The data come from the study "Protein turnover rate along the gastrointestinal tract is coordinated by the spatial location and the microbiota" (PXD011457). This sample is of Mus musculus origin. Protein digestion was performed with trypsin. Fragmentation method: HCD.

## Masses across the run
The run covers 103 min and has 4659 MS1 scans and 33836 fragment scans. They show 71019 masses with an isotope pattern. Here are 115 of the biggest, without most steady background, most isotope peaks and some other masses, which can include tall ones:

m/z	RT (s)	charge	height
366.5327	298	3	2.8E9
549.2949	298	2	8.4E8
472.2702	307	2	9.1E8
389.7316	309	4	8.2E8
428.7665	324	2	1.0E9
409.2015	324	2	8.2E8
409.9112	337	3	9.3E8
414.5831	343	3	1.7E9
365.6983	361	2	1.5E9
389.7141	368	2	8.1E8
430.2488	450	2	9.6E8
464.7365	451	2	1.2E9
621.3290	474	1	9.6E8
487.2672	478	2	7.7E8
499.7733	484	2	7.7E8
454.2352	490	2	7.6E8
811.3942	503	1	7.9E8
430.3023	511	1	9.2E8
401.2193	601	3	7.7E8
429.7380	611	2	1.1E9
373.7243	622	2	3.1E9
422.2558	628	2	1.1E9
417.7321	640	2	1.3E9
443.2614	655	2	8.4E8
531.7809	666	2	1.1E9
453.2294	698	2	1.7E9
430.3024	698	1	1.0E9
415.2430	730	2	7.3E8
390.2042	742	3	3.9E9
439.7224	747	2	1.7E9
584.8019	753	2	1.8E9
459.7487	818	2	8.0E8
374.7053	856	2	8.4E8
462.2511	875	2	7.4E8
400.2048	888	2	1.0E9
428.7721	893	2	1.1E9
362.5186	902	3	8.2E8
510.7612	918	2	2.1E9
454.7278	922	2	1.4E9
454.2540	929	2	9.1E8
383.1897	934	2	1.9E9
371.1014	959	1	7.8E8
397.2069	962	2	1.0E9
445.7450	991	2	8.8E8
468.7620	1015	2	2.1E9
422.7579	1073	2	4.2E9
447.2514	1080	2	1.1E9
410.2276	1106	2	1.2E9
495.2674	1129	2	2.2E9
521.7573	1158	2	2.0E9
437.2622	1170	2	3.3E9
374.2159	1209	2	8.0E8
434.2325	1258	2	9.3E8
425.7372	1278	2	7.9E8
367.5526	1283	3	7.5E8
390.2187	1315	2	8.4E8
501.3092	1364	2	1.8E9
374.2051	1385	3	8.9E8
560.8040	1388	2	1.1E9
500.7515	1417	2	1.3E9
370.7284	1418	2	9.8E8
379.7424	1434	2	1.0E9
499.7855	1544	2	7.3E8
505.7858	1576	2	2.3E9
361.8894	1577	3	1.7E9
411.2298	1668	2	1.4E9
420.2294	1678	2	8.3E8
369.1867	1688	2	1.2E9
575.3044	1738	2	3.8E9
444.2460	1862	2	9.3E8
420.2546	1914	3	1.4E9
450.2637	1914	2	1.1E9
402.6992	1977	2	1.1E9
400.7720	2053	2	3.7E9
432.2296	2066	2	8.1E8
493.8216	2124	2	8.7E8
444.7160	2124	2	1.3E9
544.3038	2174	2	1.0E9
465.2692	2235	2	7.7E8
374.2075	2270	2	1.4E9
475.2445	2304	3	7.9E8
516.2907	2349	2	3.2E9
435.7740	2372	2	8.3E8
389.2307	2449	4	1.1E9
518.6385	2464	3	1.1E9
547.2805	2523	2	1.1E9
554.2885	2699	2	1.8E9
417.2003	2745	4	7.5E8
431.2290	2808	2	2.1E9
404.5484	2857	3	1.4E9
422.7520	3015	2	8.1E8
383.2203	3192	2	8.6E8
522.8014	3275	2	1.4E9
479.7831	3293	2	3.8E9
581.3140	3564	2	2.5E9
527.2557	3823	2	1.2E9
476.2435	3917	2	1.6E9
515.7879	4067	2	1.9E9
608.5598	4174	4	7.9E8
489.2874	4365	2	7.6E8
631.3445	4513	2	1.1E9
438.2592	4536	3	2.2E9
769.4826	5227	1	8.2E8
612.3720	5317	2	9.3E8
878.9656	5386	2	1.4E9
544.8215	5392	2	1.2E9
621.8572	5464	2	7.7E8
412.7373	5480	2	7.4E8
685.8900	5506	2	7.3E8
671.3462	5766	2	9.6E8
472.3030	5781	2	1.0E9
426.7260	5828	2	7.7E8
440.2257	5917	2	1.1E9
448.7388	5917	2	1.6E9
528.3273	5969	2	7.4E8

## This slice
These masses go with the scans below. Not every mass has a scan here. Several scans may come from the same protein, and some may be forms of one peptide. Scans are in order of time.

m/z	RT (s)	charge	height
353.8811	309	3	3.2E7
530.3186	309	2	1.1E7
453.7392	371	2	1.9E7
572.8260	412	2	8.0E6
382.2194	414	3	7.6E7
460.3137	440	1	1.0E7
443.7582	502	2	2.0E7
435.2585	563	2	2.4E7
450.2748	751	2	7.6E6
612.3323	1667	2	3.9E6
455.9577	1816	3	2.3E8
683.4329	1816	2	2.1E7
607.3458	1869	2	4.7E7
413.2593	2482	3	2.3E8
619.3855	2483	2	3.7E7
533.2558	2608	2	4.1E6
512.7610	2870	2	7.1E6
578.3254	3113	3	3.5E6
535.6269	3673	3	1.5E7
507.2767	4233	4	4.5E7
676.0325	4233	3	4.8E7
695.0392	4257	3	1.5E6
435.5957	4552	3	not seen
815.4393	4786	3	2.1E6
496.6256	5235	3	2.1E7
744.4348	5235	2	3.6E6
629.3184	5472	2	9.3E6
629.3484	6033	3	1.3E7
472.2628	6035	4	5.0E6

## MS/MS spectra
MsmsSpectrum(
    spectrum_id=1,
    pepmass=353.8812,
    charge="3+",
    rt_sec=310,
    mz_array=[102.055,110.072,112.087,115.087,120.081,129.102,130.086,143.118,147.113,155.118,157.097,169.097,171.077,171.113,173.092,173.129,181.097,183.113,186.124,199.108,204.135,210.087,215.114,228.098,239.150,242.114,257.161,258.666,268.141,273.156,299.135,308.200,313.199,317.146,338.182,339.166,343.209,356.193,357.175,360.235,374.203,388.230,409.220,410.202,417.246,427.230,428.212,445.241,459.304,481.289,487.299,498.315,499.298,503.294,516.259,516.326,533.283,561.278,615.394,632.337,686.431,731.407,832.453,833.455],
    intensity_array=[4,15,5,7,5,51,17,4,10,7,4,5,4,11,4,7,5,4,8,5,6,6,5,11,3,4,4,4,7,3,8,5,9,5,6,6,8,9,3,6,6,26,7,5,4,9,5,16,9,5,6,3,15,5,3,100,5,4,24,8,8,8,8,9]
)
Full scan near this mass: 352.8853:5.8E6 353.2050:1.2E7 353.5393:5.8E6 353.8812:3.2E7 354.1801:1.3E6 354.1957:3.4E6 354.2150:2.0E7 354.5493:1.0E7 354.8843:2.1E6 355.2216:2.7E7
Candidate: KGSTAVGVRGK 99%
Source protein: Proteasome subunit alpha type-7 (Psma7, Q9Z2U0)
Labelled peaks:
m/z 516.326: y5
m/z 129.102: y1-H2O
m/z 615.394: y6
m/z 130.086: y1-NH3
m/z 445.241: b5
m/z 499.298: y5-NH3
m/z 171.113: int AV
m/z 147.113: y1
m/z 356.193: b4-H2O
m/z 427.230: b5-H2O
m/z 313.199: int GVR
m/z 459.304: y4
m/z 343.209: y3-NH3
m/z 186.124: b2
m/z 686.431: y7
m/z 360.235: y3
m/z 204.135: y2
m/z 374.203: b4
m/z 428.212: b5-NH3
m/z 112.087: immonium R-NH3
m/z 317.146: int GSTA
m/z 169.097: b2-NH3
m/z 308.200: y6++
m/z 173.092: int TA
m/z 157.097: int VG
m/z 258.666: y5++
m/z 417.246: a5
m/z 143.118: int AV-CO
m/z 273.156: b3
m/z 357.175: b4-NH3

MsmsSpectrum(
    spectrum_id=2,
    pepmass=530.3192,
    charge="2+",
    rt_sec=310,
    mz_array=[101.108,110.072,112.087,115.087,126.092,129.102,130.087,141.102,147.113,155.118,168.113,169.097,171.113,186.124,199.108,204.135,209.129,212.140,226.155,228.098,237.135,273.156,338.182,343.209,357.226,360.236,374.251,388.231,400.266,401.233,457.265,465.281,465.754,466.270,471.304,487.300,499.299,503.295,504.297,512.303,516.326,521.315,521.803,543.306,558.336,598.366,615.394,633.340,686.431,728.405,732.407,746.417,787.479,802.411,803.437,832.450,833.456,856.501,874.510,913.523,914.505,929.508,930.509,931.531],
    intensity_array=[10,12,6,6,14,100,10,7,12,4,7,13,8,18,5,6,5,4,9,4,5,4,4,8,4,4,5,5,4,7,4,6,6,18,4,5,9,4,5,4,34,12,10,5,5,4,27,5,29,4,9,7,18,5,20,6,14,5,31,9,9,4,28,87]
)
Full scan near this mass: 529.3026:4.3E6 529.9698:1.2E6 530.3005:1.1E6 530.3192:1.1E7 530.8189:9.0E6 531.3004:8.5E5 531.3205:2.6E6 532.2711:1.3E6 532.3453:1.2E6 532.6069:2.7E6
The same neutral mass as scan 1, in a different charge state and at about the same time. Recurring here: that scan's b2, b3, y1, y2, y3, y5, y6 and y7.
Candidate: KGSTAVGVRGK 99%
Source protein: Proteasome subunit alpha type-7 (Psma7, Q9Z2U0)
Labelled peaks:
m/z 129.102: y1-H2O
m/z 931.531: y10
m/z 516.326: y5
m/z 874.510: y9
m/z 686.431: y7
m/z 615.394: y6
m/z 466.270: y10++
m/z 787.479: y8
m/z 186.124: b2
m/z 169.097: b2-NH3
m/z 147.113: y1
m/z 521.315: precursor-H2O++
m/z 101.108: a1
m/z 130.087: y1-NH3
m/z 521.803: precursor-NH3++
m/z 913.523: b10
m/z 914.505: y10-NH3
m/z 499.299: y5-NH3
m/z 171.113: int AV
m/z 343.209: y3-NH3
m/z 168.113: b2-H2O
m/z 112.087: immonium R-NH3
m/z 204.135: y2
m/z 856.501: b9
m/z 598.366: y6-NH3
m/z 457.265: b10++
m/z 360.236: y3
m/z 273.156: b3

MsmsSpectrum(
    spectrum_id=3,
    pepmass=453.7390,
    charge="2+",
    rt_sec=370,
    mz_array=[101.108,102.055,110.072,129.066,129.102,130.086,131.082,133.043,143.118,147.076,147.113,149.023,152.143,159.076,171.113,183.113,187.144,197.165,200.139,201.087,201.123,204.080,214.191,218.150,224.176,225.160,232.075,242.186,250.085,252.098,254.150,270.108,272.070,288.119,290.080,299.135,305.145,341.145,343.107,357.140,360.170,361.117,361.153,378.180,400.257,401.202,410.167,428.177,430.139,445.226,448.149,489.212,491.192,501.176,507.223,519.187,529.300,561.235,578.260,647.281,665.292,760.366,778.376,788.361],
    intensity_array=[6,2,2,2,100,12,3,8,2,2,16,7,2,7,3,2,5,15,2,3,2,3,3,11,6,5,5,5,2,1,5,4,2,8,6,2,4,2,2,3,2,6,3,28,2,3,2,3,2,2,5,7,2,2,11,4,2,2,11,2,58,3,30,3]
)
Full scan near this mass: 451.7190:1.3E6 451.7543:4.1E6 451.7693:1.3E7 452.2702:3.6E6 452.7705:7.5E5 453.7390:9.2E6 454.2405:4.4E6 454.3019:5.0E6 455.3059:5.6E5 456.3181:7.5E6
Candidate: KLSAEC[Carbamidomethyl]AK 99%
Source protein: Insulin-degrading enzyme (Ide, Q9JHR7)
Labelled peaks:
m/z 129.102: y1-H2O
m/z 665.292: y6
m/z 778.376: y7
m/z 378.180: y3
m/z 147.113: y1
m/z 130.086: y1-NH3
m/z 218.150: y2
m/z 578.260: y5
m/z 507.223: y4
m/z 133.043: immonium C(cam)
m/z 288.119: int SAE
m/z 159.076: int SA
m/z 489.212: y4-H2O
m/z 224.176: b2-H2O
m/z 290.080: int EC[Carbamidomethyl]
m/z 361.117: int AEC[Carbamidomethyl]
m/z 101.108: a1
m/z 448.149: int SAEC[Carbamidomethyl]
m/z 242.186: b2
m/z 232.075: int C[Carbamidomethyl]A
m/z 225.160: b2-NH3
m/z 270.108: int SAE-H2O
m/z 204.080: int C[Carbamidomethyl]A-CO
m/z 201.087: int AE
m/z 760.366: b7
m/z 361.153: y3-NH3
m/z 401.202: int LSAE
m/z 214.191: a2
m/z 131.082: int SA-CO
m/z 200.139: y2-H2O
m/z 201.123: y2-NH3
m/z 647.281: y6-H2O
m/z 272.070: int EC[Carbamidomethyl]-H2O
m/z 445.226: precursor-NH3++
m/z 343.107: int AEC[Carbamidomethyl]-H2O
m/z 102.055: immonium E
m/z 360.170: y3-H2O
m/z 529.300: b5
m/z 561.235: y5-NH3
m/z 400.257: b4

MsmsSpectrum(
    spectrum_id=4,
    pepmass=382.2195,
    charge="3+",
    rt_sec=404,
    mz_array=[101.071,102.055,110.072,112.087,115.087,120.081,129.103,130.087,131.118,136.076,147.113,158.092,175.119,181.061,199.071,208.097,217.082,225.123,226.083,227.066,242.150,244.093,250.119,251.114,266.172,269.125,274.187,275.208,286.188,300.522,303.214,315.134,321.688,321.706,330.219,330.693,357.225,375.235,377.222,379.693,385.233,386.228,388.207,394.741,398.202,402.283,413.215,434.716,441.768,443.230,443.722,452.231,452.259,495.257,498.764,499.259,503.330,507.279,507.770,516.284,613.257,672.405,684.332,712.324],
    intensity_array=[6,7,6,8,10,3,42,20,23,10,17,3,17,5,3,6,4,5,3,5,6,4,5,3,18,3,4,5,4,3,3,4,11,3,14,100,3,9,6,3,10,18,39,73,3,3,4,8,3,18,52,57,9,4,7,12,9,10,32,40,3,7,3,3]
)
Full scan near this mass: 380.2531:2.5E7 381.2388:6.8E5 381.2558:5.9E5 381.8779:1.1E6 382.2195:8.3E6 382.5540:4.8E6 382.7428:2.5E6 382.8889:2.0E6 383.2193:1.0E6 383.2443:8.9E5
Candidate: LQDERTVRK 99%
Source protein: Proteasome subunit alpha type-7 (Psma7, Q9Z2U0) (or a close relative)
Labelled peaks:
m/z 394.741: y6++
m/z 129.103: y1-H2O
m/z 516.284: y8++
m/z 507.770: y8-NH3++
m/z 130.087: y1-NH3
m/z 386.228: y6-NH3++
m/z 147.113: y1
m/z 330.219: y5++
m/z 507.279: y8-H2O++
m/z 503.330: y4
m/z 452.259: y7++
m/z 112.087: immonium R-NH3
m/z 102.055: immonium E
m/z 242.150: b2
m/z 101.071: immonium Q
m/z 225.123: b2-NH3
m/z 286.188: y2-NH3
m/z 402.283: y3
m/z 303.214: y2
m/z 357.225: int RTV
m/z 321.706: y5-NH3++

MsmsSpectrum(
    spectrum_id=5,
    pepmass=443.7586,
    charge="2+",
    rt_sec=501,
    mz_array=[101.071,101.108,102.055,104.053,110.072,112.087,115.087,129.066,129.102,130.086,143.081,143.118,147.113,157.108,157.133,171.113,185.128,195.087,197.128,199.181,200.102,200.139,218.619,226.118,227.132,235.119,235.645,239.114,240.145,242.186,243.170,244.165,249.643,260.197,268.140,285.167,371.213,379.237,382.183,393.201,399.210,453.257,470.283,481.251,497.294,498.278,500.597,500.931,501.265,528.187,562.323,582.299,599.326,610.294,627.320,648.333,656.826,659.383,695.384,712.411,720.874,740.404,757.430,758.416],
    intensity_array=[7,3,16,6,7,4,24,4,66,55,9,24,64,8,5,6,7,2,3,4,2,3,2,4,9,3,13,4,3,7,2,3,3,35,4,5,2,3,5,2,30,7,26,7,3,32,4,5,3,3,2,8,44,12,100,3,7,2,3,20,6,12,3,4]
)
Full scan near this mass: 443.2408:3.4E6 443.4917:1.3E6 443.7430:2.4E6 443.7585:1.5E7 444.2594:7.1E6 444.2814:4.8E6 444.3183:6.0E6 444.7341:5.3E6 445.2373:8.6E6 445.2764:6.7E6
Candidate: RQNVELK 98%
Source protein: Asparaginyl-tRNA synthetase (Nars2, Q8BGV0)
Labelled peaks:
m/z 627.320: b5
m/z 129.102: y1-H2O
m/z 147.113: y1
m/z 130.086: y1-NH3
m/z 599.326: a5
m/z 260.197: y2
m/z 498.278: b4
m/z 399.210: b3
m/z 470.283: a4
m/z 712.411: a6
m/z 102.055: immonium E
m/z 610.294: b5-NH3
m/z 740.404: b6
m/z 242.186: y2-H2O
m/z 481.251: b4-NH3
m/z 101.071: immonium Q
m/z 382.183: b3-NH3
m/z 285.167: b2
m/z 112.087: immonium R-NH3
m/z 268.140: b2-NH3
m/z 249.643: b4++
m/z 101.108: immonium K
m/z 243.170: y2-NH3
m/z 371.213: a3

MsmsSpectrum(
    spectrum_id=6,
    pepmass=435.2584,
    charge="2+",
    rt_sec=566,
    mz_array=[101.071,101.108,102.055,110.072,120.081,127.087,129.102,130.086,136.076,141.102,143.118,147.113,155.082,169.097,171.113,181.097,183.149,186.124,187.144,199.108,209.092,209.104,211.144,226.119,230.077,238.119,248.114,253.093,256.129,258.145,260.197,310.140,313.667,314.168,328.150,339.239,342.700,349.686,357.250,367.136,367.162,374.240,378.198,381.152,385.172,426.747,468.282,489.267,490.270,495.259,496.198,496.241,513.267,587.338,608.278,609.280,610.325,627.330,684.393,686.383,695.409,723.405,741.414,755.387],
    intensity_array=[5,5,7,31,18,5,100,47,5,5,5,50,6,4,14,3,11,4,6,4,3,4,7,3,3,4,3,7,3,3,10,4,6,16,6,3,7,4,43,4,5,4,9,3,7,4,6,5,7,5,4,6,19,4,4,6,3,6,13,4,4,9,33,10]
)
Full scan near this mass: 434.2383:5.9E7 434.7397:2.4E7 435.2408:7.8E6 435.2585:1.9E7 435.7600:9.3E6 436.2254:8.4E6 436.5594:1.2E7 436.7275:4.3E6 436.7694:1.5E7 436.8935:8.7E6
Candidate: KGPTEPLK 99%
Source protein: Pyridoxal phosphate homeostasis protein (Plpbp, Q9Z2Y8)
Labelled peaks:
m/z 129.102: y1-H2O
m/z 147.113: y1
m/z 130.086: y1-NH3
m/z 357.250: y3
m/z 741.414: y7
m/z 513.267: b5
m/z 171.113: int PT-CO
m/z 684.393: y6
m/z 183.149: int PL-CO
m/z 260.197: y2
m/z 723.405: b7
m/z 342.700: y6++
m/z 211.144: int PL
m/z 385.172: int GPTE
m/z 102.055: immonium E
m/z 468.282: y4-H2O
m/z 328.150: int PTE
m/z 496.241: b5-NH3
m/z 155.082: int GP
m/z 495.259: b5-H2O
m/z 127.087: int GP-CO
m/z 101.108: a1
m/z 238.119: int GPT-H2O
m/z 169.097: b2-NH3
m/z 310.140: int PTE-H2O
m/z 695.409: a7
m/z 587.338: y5
m/z 186.124: b2
m/z 199.108: int PT
m/z 426.747: precursor-NH3++
m/z 339.239: y3-H2O
m/z 256.129: int GPT
m/z 610.325: b6
m/z 181.097: int PT-H2O

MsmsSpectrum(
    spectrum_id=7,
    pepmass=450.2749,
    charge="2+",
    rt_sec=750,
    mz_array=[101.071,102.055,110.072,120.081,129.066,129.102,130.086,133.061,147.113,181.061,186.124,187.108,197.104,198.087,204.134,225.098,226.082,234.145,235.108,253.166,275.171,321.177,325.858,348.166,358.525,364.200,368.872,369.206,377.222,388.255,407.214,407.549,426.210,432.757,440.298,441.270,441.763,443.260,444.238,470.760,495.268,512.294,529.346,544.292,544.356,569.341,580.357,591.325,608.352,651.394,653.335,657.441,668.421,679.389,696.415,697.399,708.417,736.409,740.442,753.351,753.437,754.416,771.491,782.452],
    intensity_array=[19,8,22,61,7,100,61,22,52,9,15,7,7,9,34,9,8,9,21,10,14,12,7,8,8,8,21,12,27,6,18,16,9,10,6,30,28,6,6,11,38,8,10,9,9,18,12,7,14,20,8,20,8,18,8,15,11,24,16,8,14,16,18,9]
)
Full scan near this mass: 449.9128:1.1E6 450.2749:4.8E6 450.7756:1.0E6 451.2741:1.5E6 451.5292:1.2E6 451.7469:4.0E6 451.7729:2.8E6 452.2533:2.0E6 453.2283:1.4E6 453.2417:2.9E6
Candidate: QNLRLAGK 99%
Source protein: Lysophosphatidylserine lipase ABHD12 (Abhd12, Q99LR1)
Labelled peaks:
m/z 129.102: y1-H2O
m/z 130.086: y1-NH3
m/z 147.113: y1
m/z 495.268: b4-NH3
m/z 204.134: y2
m/z 441.270: precursor-H2O++
m/z 441.763: precursor-NH3++
m/z 377.222: b7++
m/z 736.409: b7-NH3
m/z 657.441: y6
m/z 101.071: a1
m/z 771.491: y7
m/z 679.389: b6-NH3
m/z 186.124: y2-H2O
m/z 275.171: y3
m/z 608.352: b5-NH3
m/z 753.437: b7
m/z 225.098: b2-H2O
m/z 544.356: y5
m/z 512.294: b4
m/z 668.421: a6
m/z 226.082: b2-NH3
m/z 696.415: b6
m/z 187.108: y2-NH3
m/z 129.066: int AG
m/z 388.255: y4

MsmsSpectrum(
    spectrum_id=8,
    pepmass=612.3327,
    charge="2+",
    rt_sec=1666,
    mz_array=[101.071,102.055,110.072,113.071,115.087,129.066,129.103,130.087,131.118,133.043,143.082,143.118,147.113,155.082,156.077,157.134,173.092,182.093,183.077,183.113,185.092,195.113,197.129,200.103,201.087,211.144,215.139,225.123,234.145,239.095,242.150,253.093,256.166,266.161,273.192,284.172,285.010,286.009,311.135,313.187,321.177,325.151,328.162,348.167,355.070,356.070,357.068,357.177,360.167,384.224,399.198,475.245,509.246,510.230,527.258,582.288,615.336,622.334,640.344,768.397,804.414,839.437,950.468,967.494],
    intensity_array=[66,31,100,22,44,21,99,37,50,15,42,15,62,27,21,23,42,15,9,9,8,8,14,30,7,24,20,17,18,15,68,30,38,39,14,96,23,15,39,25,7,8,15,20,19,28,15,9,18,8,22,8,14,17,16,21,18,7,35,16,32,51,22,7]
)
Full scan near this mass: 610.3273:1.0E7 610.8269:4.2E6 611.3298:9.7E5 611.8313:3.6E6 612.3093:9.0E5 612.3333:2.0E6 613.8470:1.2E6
Candidate: no confident match

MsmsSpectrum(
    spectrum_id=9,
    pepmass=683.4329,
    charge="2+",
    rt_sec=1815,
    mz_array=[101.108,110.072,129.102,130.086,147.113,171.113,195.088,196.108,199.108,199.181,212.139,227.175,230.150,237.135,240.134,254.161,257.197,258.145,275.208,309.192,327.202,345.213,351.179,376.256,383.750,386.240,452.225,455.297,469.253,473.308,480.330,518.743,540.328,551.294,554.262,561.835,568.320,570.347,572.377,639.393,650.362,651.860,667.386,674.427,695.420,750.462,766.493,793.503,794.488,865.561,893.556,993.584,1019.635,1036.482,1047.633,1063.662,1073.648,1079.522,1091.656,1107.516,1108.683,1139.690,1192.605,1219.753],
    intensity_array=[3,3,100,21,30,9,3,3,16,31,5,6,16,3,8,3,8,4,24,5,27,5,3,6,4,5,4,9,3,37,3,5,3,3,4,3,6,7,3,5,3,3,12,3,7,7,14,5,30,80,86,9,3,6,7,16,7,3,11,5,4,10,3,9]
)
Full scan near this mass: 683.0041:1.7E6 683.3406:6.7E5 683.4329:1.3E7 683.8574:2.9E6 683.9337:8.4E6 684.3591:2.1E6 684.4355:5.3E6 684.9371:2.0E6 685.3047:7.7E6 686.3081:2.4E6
Candidate: LIPRNTVVPTKK 99%
Source protein: Endoplasmic reticulum chaperone BiP (Hspa5, P20029)
Labelled peaks:
m/z 129.102: y1-H2O
m/z 893.556: b8
m/z 865.561: a8
m/z 473.308: y4
m/z 199.181: a2
m/z 147.113: y1
m/z 794.488: b7
m/z 327.202: int PTK
m/z 275.208: y2
m/z 130.086: y1-NH3
m/z 1063.662: a10
m/z 230.150: int TK
m/z 199.108: int PT
m/z 766.493: a7
m/z 667.386: int PRNTVV
m/z 1091.656: b10
m/z 1139.690: y10
m/z 171.113: int PT-CO
m/z 455.297: y4-H2O
m/z 1219.753: b11
m/z 257.197: y2-H2O
m/z 1073.648: b10-H2O
m/z 570.347: y10++
m/z 695.420: b6
m/z 376.256: y3
m/z 227.175: b2
m/z 568.320: int PRNTV
m/z 309.192: int PTK-H2O
m/z 212.139: int TK-H2O
m/z 254.161: int PR
m/z 469.253: int PRNT
m/z 674.427: precursor-H2O++
m/z 572.377: y5
m/z 561.835: y10-NH3++
m/z 480.330: b4
m/z 101.108: immonium K

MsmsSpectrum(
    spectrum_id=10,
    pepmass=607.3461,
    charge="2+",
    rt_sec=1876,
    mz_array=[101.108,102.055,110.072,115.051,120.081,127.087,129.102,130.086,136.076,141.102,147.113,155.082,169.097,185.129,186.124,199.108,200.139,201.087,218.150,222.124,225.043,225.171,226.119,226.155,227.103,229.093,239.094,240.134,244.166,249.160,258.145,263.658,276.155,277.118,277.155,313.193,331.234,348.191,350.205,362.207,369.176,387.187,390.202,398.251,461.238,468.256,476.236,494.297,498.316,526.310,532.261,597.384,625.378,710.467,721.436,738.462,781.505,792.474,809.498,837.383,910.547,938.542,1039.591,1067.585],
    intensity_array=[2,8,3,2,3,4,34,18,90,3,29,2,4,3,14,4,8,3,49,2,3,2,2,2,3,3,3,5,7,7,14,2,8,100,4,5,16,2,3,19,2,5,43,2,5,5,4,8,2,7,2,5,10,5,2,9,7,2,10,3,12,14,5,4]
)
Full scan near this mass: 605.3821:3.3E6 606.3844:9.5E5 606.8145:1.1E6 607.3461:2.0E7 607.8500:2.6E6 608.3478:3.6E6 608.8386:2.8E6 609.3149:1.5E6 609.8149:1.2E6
Candidate: RLQQVLAEEK 99%
Source protein: Active breakpoint cluster region-related protein (Abr, A0A571BG95)
Labelled peaks:
m/z 129.102: y1-H2O
m/z 147.113: y1
m/z 130.086: y1-NH3
m/z 938.542: b8
m/z 258.145: y2-H2O
m/z 910.547: a8
m/z 625.378: b5
m/z 809.498: b7
m/z 738.462: b6
m/z 102.055: immonium E
m/z 276.155: y2
m/z 526.310: b4
m/z 781.505: a7
m/z 597.384: a5
m/z 1039.591: a9
m/z 710.467: a6
m/z 387.187: y3-H2O
m/z 313.193: b5++
m/z 1067.585: b9
m/z 476.236: y4
m/z 398.251: b3
m/z 101.108: immonium K
m/z 721.436: b6-NH3
m/z 792.474: b7-NH3
m/z 498.316: a4

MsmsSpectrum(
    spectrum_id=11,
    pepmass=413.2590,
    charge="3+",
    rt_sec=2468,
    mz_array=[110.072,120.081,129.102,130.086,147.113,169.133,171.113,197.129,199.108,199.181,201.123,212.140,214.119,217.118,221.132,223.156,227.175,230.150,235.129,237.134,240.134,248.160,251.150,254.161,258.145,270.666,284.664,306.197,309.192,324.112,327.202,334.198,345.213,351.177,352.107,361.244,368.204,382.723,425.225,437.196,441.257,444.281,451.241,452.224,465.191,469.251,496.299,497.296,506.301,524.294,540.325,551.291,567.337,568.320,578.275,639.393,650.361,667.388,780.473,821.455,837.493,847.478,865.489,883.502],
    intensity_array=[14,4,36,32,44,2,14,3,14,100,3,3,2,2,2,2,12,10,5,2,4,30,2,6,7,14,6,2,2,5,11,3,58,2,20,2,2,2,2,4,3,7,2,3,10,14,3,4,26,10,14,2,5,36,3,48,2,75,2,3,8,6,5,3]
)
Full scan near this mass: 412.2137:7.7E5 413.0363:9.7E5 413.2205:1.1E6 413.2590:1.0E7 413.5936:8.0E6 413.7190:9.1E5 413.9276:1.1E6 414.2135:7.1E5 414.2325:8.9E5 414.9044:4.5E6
Compared with scan 9, the neutral mass is about 128.10 Da lighter. Recurring here: that scan's b2 and y1. Moved by the same mass, divided by the ion's charge: scan 9's y3 to 248.160 (y2 here), y4 to 345.213 (y3 here), y5 to 444.281 (y4 here), y10++ to 506.301 (y9++ here).
Candidate: LIPRNTVVPTK 99%
Source protein: Endoplasmic reticulum chaperone BiP (Hspa5, P20029)
Labelled peaks:
m/z 199.181: a2
m/z 667.388: int PRNTVV
m/z 345.213: y3
m/z 147.113: y1
m/z 129.102: y1-H2O
m/z 568.320: int PRNTV
m/z 130.086: y1-NH3
m/z 248.160: y2
m/z 506.301: y9++
m/z 199.108: int PT
m/z 171.113: int PT-CO
m/z 469.251: int PRNT
m/z 227.175: b2
m/z 327.202: y3-H2O
m/z 230.150: y2-H2O
m/z 444.281: y4
m/z 254.161: int PR
m/z 497.296: y9-H2O++
m/z 201.123: int TV
m/z 197.129: int VP
m/z 368.204: int PRN
m/z 169.133: int VP-CO

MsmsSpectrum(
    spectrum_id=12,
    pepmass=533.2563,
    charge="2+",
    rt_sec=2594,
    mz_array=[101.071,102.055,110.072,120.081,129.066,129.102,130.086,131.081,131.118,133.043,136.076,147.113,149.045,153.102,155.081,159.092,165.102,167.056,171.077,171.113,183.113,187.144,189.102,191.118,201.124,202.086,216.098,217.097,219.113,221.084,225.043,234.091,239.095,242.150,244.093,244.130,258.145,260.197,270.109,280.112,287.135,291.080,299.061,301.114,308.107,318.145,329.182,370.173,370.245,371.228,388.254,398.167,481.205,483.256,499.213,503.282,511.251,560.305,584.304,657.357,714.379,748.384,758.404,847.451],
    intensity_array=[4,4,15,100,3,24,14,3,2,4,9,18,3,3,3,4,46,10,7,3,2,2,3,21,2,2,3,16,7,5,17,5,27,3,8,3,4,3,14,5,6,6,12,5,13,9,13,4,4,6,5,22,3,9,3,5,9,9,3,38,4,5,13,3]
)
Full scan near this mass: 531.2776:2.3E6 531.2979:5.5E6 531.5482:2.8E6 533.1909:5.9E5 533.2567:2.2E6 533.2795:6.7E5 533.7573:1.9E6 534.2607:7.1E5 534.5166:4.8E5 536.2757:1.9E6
Candidate: FC[Carbamidomethyl]TPGDQIK 99%
Source protein: Protein mono-ADP-ribosyltransferase PARP4 (Parp4, E9PYK3)
Labelled peaks:
m/z 120.081: immonium F
m/z 657.357: y6
m/z 129.102: y1-H2O
m/z 398.167: int PGDQ
m/z 147.113: y1
m/z 270.109: int PGD
m/z 130.086: y1-NH3
m/z 308.107: b2
m/z 758.404: y7
m/z 329.182: y6++
m/z 560.305: y5
m/z 511.251: int PGDQI
m/z 371.228: y3-NH3
m/z 388.254: y3
m/z 503.282: y4
m/z 280.112: a2
m/z 301.114: int GDQ
m/z 370.245: y3-H2O
m/z 101.071: immonium Q
m/z 133.043: immonium C(cam)
m/z 260.197: y2

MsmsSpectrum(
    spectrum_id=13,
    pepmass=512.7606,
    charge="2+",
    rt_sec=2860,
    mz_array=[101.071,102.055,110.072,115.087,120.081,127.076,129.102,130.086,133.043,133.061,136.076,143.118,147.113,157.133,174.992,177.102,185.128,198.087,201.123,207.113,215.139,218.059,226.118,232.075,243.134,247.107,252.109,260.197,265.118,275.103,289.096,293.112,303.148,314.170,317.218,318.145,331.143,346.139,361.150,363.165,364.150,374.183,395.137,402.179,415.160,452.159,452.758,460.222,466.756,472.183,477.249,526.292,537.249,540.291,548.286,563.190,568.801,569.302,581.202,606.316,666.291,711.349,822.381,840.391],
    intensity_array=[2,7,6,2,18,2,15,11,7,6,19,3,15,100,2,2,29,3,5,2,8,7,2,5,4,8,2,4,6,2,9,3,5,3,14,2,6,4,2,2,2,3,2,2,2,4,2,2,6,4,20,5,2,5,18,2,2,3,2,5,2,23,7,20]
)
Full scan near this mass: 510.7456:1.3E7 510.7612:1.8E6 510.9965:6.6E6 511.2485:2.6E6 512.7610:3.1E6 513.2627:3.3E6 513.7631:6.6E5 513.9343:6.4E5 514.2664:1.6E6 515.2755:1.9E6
Candidate: ALEYAC[Carbamidomethyl]GIK 99%
Source protein: Phospholysine phosphohistidine inorganic pyrophosphate phosphatase (Lhpp, Q9D7I5)
Labelled peaks:
m/z 157.133: a2
m/z 185.128: b2
m/z 711.349: y6
m/z 840.391: y7
m/z 477.249: y4
m/z 136.076: immonium Y
m/z 548.286: y5
m/z 129.102: y1-H2O
m/z 147.113: y1
m/z 317.218: y3
m/z 130.086: y1-NH3
m/z 289.096: int AC[Carbamidomethyl]G
m/z 215.139: int LE-CO
m/z 822.381: y7-H2O
m/z 102.055: immonium E
m/z 218.059: int C[Carbamidomethyl]G
m/z 133.043: immonium C(cam)
m/z 265.118: int EY-CO
m/z 331.143: int C[Carbamidomethyl]GI
m/z 232.075: int AC[Carbamidomethyl]
m/z 346.139: int EYA-H2O
m/z 260.197: y2
m/z 452.159: int YAC[Carbamidomethyl]G
m/z 243.134: int LE
m/z 293.112: int EY
m/z 314.170: b3
m/z 275.103: int EY-H2O
m/z 364.150: int EYA
m/z 402.179: int AC[Carbamidomethyl]GI
m/z 395.137: int YAC[Carbamidomethyl]
m/z 460.222: y4-NH3

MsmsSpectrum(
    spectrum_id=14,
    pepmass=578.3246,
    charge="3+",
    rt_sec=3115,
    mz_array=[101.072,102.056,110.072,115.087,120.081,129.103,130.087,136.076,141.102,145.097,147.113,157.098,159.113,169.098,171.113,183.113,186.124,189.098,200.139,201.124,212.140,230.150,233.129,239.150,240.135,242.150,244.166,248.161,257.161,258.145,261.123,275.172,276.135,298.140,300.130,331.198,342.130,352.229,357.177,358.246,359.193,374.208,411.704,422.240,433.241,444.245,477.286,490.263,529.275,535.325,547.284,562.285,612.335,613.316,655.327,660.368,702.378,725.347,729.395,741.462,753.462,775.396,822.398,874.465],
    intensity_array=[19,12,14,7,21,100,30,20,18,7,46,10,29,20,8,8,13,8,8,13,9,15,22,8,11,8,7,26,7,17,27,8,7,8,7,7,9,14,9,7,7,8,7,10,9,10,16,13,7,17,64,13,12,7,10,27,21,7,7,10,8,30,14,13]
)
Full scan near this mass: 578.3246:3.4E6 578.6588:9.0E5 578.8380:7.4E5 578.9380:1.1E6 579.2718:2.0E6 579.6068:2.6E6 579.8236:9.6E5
Candidate: KTKPYIQVDIGGGQTK 99%
Source protein: Endoplasmic reticulum chaperone BiP (Hspa5, P20029)
Labelled peaks:
m/z 129.103: y1-H2O
m/z 547.284: y6
m/z 147.113: y1
m/z 130.087: y1-NH3
m/z 775.396: y8
m/z 660.368: y7
m/z 248.161: y2
m/z 136.076: immonium Y
m/z 101.072: immonium Q
m/z 230.150: b2
m/z 874.465: y9
m/z 490.263: y5
m/z 433.241: y4
m/z 212.140: b2-H2O
m/z 171.113: b3-NH3++
m/z 374.208: int PYI
m/z 300.130: int GGGQ
m/z 529.275: y6-H2O
m/z 358.246: b3
m/z 359.193: y3-NH3

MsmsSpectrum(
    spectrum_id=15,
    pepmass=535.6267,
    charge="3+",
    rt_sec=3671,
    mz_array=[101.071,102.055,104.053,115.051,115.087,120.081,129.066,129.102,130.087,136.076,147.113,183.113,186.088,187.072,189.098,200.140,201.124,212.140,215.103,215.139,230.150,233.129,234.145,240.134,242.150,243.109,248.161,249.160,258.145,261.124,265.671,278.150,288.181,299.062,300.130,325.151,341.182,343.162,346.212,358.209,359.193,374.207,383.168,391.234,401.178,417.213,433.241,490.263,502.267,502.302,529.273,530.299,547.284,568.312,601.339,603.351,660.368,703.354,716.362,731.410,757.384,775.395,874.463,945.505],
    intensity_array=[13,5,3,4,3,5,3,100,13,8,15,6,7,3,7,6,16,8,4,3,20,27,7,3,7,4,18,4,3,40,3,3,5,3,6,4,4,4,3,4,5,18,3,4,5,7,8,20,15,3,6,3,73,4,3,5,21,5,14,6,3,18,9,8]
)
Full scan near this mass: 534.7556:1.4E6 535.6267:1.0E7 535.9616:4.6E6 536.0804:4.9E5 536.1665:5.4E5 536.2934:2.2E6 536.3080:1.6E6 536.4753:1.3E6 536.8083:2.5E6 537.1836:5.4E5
Compared with scan 14, the neutral mass is about 128.09 Da lighter. Shared peaks include that scan's y1, y2, y4, y6, y7, y8 and y9. Shifted by that mass: that scan's b3 to 230.150 (b2 here).
Candidate: TKPYIQVDIGGGQTK 99%
Source protein: Endoplasmic reticulum chaperone BiP (Hspa5, P20029)
Labelled peaks:
m/z 129.102: y1-H2O
m/z 547.284: y6
m/z 660.368: y7
m/z 230.150: b2
m/z 490.263: b4
m/z 775.395: y8
m/z 374.207: int PYI
m/z 248.161: y2
m/z 502.267: int PYIQ
m/z 147.113: y1
m/z 716.362: int PYIQVD
m/z 130.087: y1-NH3
m/z 101.071: immonium Q
m/z 874.463: y9
m/z 945.505: b8
m/z 433.241: y4
m/z 212.140: b2-H2O
m/z 136.076: immonium Y
m/z 731.410: b6
m/z 529.273: y6-H2O
m/z 300.130: int GGGQ
m/z 603.351: b5
m/z 359.193: y3-NH3
m/z 343.162: int QVD
m/z 358.209: y3-H2O
m/z 243.109: int GGQ
m/z 601.339: int PYIQV
m/z 757.384: y8-H2O
m/z 502.302: int KPYI

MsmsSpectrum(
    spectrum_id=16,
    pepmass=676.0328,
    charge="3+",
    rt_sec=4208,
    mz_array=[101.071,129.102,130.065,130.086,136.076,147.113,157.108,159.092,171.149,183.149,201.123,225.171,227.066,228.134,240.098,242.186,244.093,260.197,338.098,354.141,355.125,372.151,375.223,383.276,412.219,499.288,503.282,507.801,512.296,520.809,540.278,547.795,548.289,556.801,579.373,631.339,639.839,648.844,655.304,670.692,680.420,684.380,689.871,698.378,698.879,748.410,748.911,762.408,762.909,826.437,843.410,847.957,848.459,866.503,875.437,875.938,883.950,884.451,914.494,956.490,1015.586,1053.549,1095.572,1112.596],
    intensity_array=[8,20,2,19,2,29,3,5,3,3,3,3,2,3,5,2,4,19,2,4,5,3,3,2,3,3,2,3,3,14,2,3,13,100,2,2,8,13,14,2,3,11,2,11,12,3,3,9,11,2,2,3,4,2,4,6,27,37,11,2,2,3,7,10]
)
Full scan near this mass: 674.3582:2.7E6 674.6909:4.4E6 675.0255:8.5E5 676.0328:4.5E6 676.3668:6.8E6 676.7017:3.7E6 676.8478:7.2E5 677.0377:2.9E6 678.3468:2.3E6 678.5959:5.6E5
Candidate: RLIGRTWNDPSVQQDIK 99%
Source protein: Endoplasmic reticulum chaperone BiP (Hspa5, P20029)
Labelled peaks:
m/z 556.801: b9++
m/z 884.451: b15++ M+1
m/z 147.113: y1
m/z 883.950: b15++
m/z 129.102: y1-H2O
m/z 260.197: y2
m/z 130.086: y1-NH3
m/z 655.304: int PSVQQD
m/z 648.844: b11++
m/z 548.289: b9-NH3++
m/z 698.879: b12++ M+1
m/z 762.909: b13++ M+1
m/z 698.378: b12++
m/z 914.494: y8
m/z 1112.596: b9
m/z 762.408: b13++
m/z 639.839: b11-H2O++
m/z 101.071: immonium Q
m/z 1095.572: b9-NH3
m/z 875.938: b15-NH3++ M+1
m/z 159.092: immonium W
m/z 875.437: b15-NH3++
m/z 244.093: int QD
m/z 372.151: int QQD
m/z 499.288: b8++
m/z 680.420: b6-NH3
m/z 412.219: int PSVQ
m/z 375.223: y3
m/z 228.134: int VQ
m/z 547.795: b9-H2O++
m/z 242.186: y2-H2O
m/z 631.339: y5
m/z 826.437: b14++
m/z 689.871: b12-NH3++
m/z 579.373: b5-NH3
m/z 866.503: b7-NH3
m/z 503.282: y4
m/z 383.276: b3
m/z 540.278: int PSVQQ

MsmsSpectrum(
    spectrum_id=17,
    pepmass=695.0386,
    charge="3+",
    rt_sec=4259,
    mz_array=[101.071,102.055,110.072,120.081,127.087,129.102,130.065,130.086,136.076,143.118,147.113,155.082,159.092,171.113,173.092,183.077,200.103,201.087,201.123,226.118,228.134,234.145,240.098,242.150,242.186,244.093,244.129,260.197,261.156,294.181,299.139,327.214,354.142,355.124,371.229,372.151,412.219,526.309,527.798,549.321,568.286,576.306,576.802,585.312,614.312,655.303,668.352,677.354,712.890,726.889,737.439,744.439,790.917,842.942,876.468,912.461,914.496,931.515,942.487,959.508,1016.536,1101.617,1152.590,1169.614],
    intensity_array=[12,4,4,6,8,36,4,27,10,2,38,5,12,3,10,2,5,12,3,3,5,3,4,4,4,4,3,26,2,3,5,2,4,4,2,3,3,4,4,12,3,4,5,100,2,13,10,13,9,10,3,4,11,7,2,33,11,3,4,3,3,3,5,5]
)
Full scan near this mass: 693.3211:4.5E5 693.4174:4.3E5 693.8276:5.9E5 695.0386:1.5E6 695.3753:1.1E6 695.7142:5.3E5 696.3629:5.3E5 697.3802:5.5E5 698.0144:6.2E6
Relative to scan 16, the neutral mass is about 57.02 Da heavier. Shared peaks include scan 16's y1, y2 and y8. Shifted by that mass, divided by the ion's charge: that scan's b8++ to 527.798, b9 to 1169.614, b9++ to 585.312, b11++ to 677.354, b12++ to 726.889.
Candidate: [Carbamidomethyl]-RLIGRTWNDPSVQQDIK 65%
Source protein: Endoplasmic reticulum chaperone BiP (Hspa5, P20029), if the peptide is right
Labelled peaks:
m/z 585.312: b9++
m/z 147.113: y1
m/z 129.102: y1-H2O
m/z 912.461: b15++
m/z 130.086: y1-NH3
m/z 260.197: y2
m/z 677.354: b11++
m/z 655.303: int PSVQQD
m/z 159.092: immonium W
m/z 101.071: immonium Q
m/z 914.496: y8
m/z 790.917: b13++
m/z 726.889: b12++
m/z 668.352: b11-H2O++
m/z 1169.614: b9
m/z 228.134: int VQ
m/z 1152.590: b9-NH3
m/z 576.802: b9-NH3++
m/z 242.186: y2-H2O
m/z 244.093: int QD
m/z 527.798: b8++
m/z 576.306: b9-H2O++
m/z 412.219: int PSVQ
m/z 737.439: b6-NH3
m/z 372.151: int QQD
m/z 171.113: int IG
m/z 143.118: int IG-CO
m/z 614.312: y5-NH3
m/z 327.214: b2

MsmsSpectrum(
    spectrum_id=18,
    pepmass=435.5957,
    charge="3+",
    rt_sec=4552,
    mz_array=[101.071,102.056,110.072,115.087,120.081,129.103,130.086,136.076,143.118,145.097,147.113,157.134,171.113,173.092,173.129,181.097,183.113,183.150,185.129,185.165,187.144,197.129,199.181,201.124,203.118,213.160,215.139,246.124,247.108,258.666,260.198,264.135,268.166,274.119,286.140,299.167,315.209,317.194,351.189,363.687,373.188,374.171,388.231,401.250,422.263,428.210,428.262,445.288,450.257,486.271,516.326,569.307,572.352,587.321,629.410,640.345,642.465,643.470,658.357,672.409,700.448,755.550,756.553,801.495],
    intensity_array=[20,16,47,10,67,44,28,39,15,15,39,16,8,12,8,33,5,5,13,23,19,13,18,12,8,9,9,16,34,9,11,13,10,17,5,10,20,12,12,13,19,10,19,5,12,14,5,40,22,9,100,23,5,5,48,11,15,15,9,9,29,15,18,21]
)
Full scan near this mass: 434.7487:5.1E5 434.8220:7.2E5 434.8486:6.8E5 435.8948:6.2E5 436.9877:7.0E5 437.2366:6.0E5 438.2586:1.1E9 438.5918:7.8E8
Candidate: QYVLTALAARAK 99%
Source protein: Spermatogenesis-defective protein 39 homolog (Vipas39, Q8BGQ1)
Labelled peaks:
m/z 516.326: y5
m/z 629.410: y6
m/z 129.103: y1-H2O
m/z 445.288: y4
m/z 136.076: immonium Y
m/z 147.113: y1
m/z 700.448: y7
m/z 130.086: y1-NH3
m/z 185.165: int VL-CO
m/z 801.495: y8
m/z 101.071: a1
m/z 315.209: y6++
m/z 373.188: b3-H2O
m/z 187.144: int LT-CO
m/z 274.119: b2-H2O
m/z 157.134: int AL-CO
m/z 145.097: int TA-CO
m/z 185.129: int AL
m/z 197.129: int LT-H2O
m/z 264.135: a2
m/z 201.124: y2-NH3
m/z 173.092: int TA
m/z 374.171: b3-NH3
m/z 658.357: b6-H2O
m/z 215.139: int LT
m/z 258.666: y5++
m/z 213.160: int VL
m/z 486.271: b4-H2O
m/z 587.321: b5-H2O
m/z 401.250: y8++
m/z 428.262: y4-NH3

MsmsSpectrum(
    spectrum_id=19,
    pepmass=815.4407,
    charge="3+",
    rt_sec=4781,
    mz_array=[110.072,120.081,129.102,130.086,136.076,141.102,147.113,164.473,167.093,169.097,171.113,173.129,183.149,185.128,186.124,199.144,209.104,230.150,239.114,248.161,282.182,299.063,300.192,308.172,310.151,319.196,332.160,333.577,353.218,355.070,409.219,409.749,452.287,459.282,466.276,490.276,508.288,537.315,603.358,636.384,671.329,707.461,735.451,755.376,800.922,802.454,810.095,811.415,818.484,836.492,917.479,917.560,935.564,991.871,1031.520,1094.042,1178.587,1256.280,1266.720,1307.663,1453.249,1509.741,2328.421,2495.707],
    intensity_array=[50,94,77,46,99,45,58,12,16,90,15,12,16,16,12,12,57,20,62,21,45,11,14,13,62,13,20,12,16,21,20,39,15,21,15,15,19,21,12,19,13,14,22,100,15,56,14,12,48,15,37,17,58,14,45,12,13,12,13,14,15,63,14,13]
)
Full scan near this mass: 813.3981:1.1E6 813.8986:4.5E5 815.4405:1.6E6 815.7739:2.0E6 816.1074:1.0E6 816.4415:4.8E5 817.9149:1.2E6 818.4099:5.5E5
Candidate: KVTHAVVTVPAYFNDAQRQATK 99%
Source protein: Endoplasmic reticulum chaperone BiP (Hspa5, P20029)
Labelled peaks:
m/z 755.376: y13++
m/z 136.076: immonium Y
m/z 120.081: immonium F
m/z 169.097: int PA
m/z 129.102: y1-H2O
m/z 1509.741: y13
m/z 310.151: int THA
m/z 239.114: int TH
m/z 935.564: b9
m/z 147.113: y1
m/z 209.104: int HA
m/z 802.454: y7
m/z 110.072: immonium H
m/z 818.484: b8-H2O
m/z 130.086: y1-NH3
m/z 141.102: int PA-CO
m/z 1031.520: y9
m/z 282.182: int VVT-H2O
m/z 409.749: b8-H2O++
m/z 917.479: y8
m/z 735.451: b7
m/z 537.315: b5
m/z 459.282: b9-H2O++
m/z 248.161: y2
m/z 409.219: int VTHA
m/z 230.150: y2-H2O
m/z 332.160: int PAY
m/z 636.384: b6
m/z 917.560: b9-H2O
m/z 171.113: int AV
m/z 466.276: b4
m/z 836.492: b8
m/z 300.192: int VVT
m/z 1266.720: b12
m/z 1178.587: y10
m/z 319.196: y3
m/z 671.329: y11++
m/z 308.172: int HAV
m/z 199.144: int VV
m/z 603.358: y5

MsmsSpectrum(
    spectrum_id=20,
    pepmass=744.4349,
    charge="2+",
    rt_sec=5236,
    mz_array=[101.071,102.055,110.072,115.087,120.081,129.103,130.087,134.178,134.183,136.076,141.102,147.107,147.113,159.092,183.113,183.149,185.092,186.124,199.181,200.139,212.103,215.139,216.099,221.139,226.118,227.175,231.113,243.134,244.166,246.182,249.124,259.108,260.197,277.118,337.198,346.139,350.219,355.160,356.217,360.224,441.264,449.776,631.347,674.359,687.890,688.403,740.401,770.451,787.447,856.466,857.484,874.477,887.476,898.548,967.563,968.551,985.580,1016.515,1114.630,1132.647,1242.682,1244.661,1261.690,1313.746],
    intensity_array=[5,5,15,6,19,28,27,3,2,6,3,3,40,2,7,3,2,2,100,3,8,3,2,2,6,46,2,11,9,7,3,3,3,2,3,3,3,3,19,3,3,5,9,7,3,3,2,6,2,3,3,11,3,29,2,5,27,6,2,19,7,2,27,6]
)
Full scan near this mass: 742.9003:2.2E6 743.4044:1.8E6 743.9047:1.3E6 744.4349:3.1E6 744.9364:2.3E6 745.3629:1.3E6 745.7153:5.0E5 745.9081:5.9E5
Candidate: LIEFSPLRATNVK 99%
Source protein: N-acetylgalactosamine kinase (Galk2, Q68FH4)
Labelled peaks:
m/z 199.181: a2
m/z 227.175: b2
m/z 147.113: y1
m/z 898.548: y8
m/z 129.103: y1-H2O
m/z 1261.690: y11
m/z 130.087: y1-NH3
m/z 985.580: y9
m/z 356.217: b3
m/z 1132.647: y10
m/z 120.081: immonium F
m/z 243.134: int IE
m/z 631.347: y11++
m/z 1242.682: b11
m/z 246.182: y2
m/z 449.776: y8++
m/z 102.055: immonium E
m/z 968.551: y9-NH3
m/z 249.124: int EF-CO
m/z 360.224: y3
m/z 441.264: y8-NH3++
m/z 215.139: int IE-CO
m/z 687.890: y12++
m/z 688.403: y6
m/z 259.108: int EF-H2O
m/z 1114.630: y10-H2O
m/z 185.092: int SP
m/z 967.563: y9-H2O
m/z 1244.661: y11-NH3
m/z 277.118: int EF
m/z 216.099: int TN

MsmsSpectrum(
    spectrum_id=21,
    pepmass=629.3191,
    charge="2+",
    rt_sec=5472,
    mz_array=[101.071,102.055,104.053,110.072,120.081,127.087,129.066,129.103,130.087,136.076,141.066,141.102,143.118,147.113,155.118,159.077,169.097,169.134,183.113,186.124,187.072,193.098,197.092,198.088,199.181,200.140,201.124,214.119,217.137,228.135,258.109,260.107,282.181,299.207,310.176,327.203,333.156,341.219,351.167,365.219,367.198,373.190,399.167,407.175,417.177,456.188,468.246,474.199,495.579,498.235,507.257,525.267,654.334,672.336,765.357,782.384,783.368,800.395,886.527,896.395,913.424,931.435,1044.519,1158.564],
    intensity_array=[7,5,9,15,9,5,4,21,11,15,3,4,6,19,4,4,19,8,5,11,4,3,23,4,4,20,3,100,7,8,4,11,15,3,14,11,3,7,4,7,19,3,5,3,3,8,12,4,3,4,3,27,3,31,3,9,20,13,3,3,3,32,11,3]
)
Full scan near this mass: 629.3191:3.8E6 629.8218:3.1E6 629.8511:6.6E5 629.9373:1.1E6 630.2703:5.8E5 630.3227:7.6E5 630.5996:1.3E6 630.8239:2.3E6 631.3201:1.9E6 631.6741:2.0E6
Candidate: VNIMQFGTGYK 99%
Source protein: Protein mono-ADP-ribosyltransferase PARP4 (Parp4, E9PYK3)
Labelled peaks:
m/z 214.119: b2
m/z 931.435: y8
m/z 672.336: y6
m/z 525.267: y5
m/z 197.092: b2-NH3
m/z 129.103: y1-H2O
m/z 783.368: y7-NH3
m/z 200.140: int NI-CO
m/z 147.113: y1
m/z 367.198: y3
m/z 136.076: immonium Y
m/z 310.176: y2
m/z 800.395: y7
m/z 468.246: y4
m/z 327.203: b3
m/z 186.124: a2
m/z 130.087: y1-NH3
m/z 260.107: int MQ
m/z 1044.519: y9
m/z 120.081: immonium F
m/z 782.384: y7-H2O
m/z 104.053: immonium M
m/z 228.135: int NI
m/z 101.071: immonium Q
m/z 159.077: int GT
m/z 333.156: int QFG
m/z 507.257: y5-H2O
m/z 373.190: int IMQ
m/z 1158.564: y10
m/z 141.066: int GT-H2O
m/z 407.175: int MQF
m/z 913.424: y8-H2O
m/z 299.207: a3

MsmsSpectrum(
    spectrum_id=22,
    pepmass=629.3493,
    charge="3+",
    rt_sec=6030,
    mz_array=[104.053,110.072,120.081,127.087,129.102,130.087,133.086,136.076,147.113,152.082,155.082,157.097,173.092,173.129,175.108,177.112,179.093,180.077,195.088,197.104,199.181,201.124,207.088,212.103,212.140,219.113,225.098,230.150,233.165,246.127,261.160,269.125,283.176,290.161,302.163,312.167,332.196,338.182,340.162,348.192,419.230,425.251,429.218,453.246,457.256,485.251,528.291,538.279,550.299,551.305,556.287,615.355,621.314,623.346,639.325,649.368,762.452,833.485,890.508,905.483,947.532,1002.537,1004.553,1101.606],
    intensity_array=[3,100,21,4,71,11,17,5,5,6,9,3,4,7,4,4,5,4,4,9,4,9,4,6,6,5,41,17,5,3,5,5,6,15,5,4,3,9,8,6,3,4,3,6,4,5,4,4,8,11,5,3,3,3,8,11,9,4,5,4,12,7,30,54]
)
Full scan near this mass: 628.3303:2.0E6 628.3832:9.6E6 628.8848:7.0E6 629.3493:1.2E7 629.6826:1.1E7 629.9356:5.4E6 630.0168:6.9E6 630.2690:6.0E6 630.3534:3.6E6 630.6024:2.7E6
Candidate: HSLFATKPGGGALVFREV 99%
Source protein: N-acetylgalactosamine kinase (Galk2, Q68FH4)
Labelled peaks:
m/z 110.072: immonium H
m/z 1101.606: y11
m/z 225.098: b2
m/z 1004.553: y10
m/z 120.081: immonium F
m/z 230.150: int TK
m/z 947.532: y9
m/z 649.368: y5
m/z 551.305: y11++
m/z 201.124: int SL
m/z 155.082: int PG
m/z 197.104: a2
m/z 338.182: b3
m/z 762.452: y6
m/z 550.299: y4
m/z 639.325: b6-H2O
m/z 340.162: int PGGGA
m/z 173.129: int SL-CO
m/z 212.140: int TK-H2O
m/z 348.192: int SLF
m/z 212.103: int PGG
m/z 453.246: int PGGGAL
m/z 283.176: int KPG
m/z 485.251: b4
m/z 269.125: int PGGG
m/z 890.508: y8
m/z 219.113: int FA
m/z 261.160: int LF
m/z 556.287: b5
m/z 233.165: int LF-CO
m/z 173.092: int AT
m/z 207.088: b2-H2O
m/z 833.485: y7
m/z 457.256: a4
m/z 528.291: a5
m/z 538.279: b5-H2O
m/z 127.087: int PG-CO
m/z 615.355: y12++
m/z 332.196: int LFA
m/z 623.346: precursor-H2O+++
m/z 419.230: int SLFA

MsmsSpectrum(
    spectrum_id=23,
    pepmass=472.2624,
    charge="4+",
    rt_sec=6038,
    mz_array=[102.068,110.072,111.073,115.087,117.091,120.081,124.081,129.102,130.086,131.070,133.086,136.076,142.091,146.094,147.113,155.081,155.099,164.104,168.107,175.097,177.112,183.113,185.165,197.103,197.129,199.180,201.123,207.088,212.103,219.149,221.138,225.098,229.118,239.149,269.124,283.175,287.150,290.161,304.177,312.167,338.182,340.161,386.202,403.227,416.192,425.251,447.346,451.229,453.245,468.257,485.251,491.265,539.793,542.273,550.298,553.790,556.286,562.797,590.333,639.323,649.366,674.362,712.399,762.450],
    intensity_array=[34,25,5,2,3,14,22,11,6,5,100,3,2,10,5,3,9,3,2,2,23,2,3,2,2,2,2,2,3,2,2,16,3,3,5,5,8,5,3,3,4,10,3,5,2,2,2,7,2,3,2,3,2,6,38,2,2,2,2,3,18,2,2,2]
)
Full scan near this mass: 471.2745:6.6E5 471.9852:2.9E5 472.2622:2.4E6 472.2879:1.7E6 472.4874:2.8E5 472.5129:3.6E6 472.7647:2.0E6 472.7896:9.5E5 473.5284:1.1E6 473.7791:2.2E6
The same neutral mass as scan 22, at another charge and at about the same time. Shared peaks include that scan's b2, b3, b4, b5, y4, y5 and y6.
Candidate: HSLFATKPGGGALVFREV 99%
Source protein: N-acetylgalactosamine kinase (Galk2, Q68FH4)
Labelled peaks:
m/z 550.298: y4
m/z 110.072: immonium H
m/z 649.366: y5
m/z 225.098: b2
m/z 120.081: immonium F
m/z 340.161: int PGGGA
m/z 269.124: int PGGG
m/z 283.175: int KPG
m/z 403.227: y3
m/z 338.182: b3
m/z 386.202: y3-NH3
m/z 212.103: int PGG
m/z 639.323: b6-H2O
m/z 229.118: y2-H2O
m/z 556.286: b5
m/z 485.251: b4
m/z 453.245: int PGGGAL
m/z 197.103: a2
m/z 553.790: b12-H2O++
m/z 562.797: b12++
m/z 762.450: y6
m/z 207.088: b2-H2O

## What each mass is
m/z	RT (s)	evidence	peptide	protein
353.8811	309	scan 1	KGSTAVGVRGK	Psma7
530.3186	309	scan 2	KGSTAVGVRGK	Psma7
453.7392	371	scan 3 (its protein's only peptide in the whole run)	KLSAEC[Carbamidomethyl]AK	Ide (rests on one peptide)
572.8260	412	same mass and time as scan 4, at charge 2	LQDERTVRK	Psma7 (or a close relative)
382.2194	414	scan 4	LQDERTVRK	Psma7 (or a close relative)
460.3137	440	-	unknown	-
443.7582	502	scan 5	RQNVELK	Nars2
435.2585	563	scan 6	KGPTEPLK	Plpbp
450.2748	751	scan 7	QNLRLAGK	Abhd12
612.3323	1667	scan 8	unknown	-
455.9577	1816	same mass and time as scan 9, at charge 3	LIPRNTVVPTKK	Hspa5
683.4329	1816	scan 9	LIPRNTVVPTKK	Hspa5
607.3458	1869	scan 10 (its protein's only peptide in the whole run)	RLQQVLAEEK	Abr (rests on one peptide)
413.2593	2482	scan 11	LIPRNTVVPTK	Hspa5
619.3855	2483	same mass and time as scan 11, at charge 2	LIPRNTVVPTK	Hspa5
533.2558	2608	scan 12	FC[Carbamidomethyl]TPGDQIK	Parp4
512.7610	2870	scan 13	ALEYAC[Carbamidomethyl]GIK	Lhpp
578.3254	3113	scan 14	KTKPYIQVDIGGGQTK	Hspa5
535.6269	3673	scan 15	TKPYIQVDIGGGQTK	Hspa5
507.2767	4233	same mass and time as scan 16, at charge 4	RLIGRTWNDPSVQQDIK	Hspa5
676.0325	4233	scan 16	RLIGRTWNDPSVQQDIK	Hspa5
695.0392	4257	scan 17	[Carbamidomethyl]-RLIGRTWNDPSVQQDIK (uncertain)	Hspa5, if the peptide is right
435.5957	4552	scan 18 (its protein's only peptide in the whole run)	QYVLTALAARAK	Vipas39 (rests on one peptide)
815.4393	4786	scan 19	KVTHAVVTVPAYFNDAQRQATK	Hspa5
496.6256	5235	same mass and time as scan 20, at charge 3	LIEFSPLRATNVK	Galk2
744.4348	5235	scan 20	LIEFSPLRATNVK	Galk2
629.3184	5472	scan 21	VNIMQFGTGYK	Parp4
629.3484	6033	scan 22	HSLFATKPGGGALVFREV	Galk2
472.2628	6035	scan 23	HSLFATKPGGGALVFREV	Galk2

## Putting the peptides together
- Scans 1, 2 and 4: 2 peptides of Proteasome subunit alpha type-7 (Psma7, Q9Z2U0). These scans cover residues 28-38 and 53-61 of its 248 residues. 1 of the peptides could also come from a close relative.
- Scans 9, 11, 14, 15, 16 and 19: 6 peptides of Endoplasmic reticulum chaperone BiP (Hspa5, P20029). These scans cover residues 98-114, 124-139, 165-186 and 437-448 of its 655 residues. Scan 17 may belong here too.
- Scans 12 and 21: 2 peptides of Protein mono-ADP-ribosyltransferase PARP4 (Parp4, E9PYK3). These scans cover residues 557-565 and 905-915 of its 1969 residues.
- Scans 20, 22 and 23: 2 peptides of N-acetylgalactosamine kinase (Galk2, Q68FH4). These scans cover residues 204-216 and 441-458 of its 458 residues.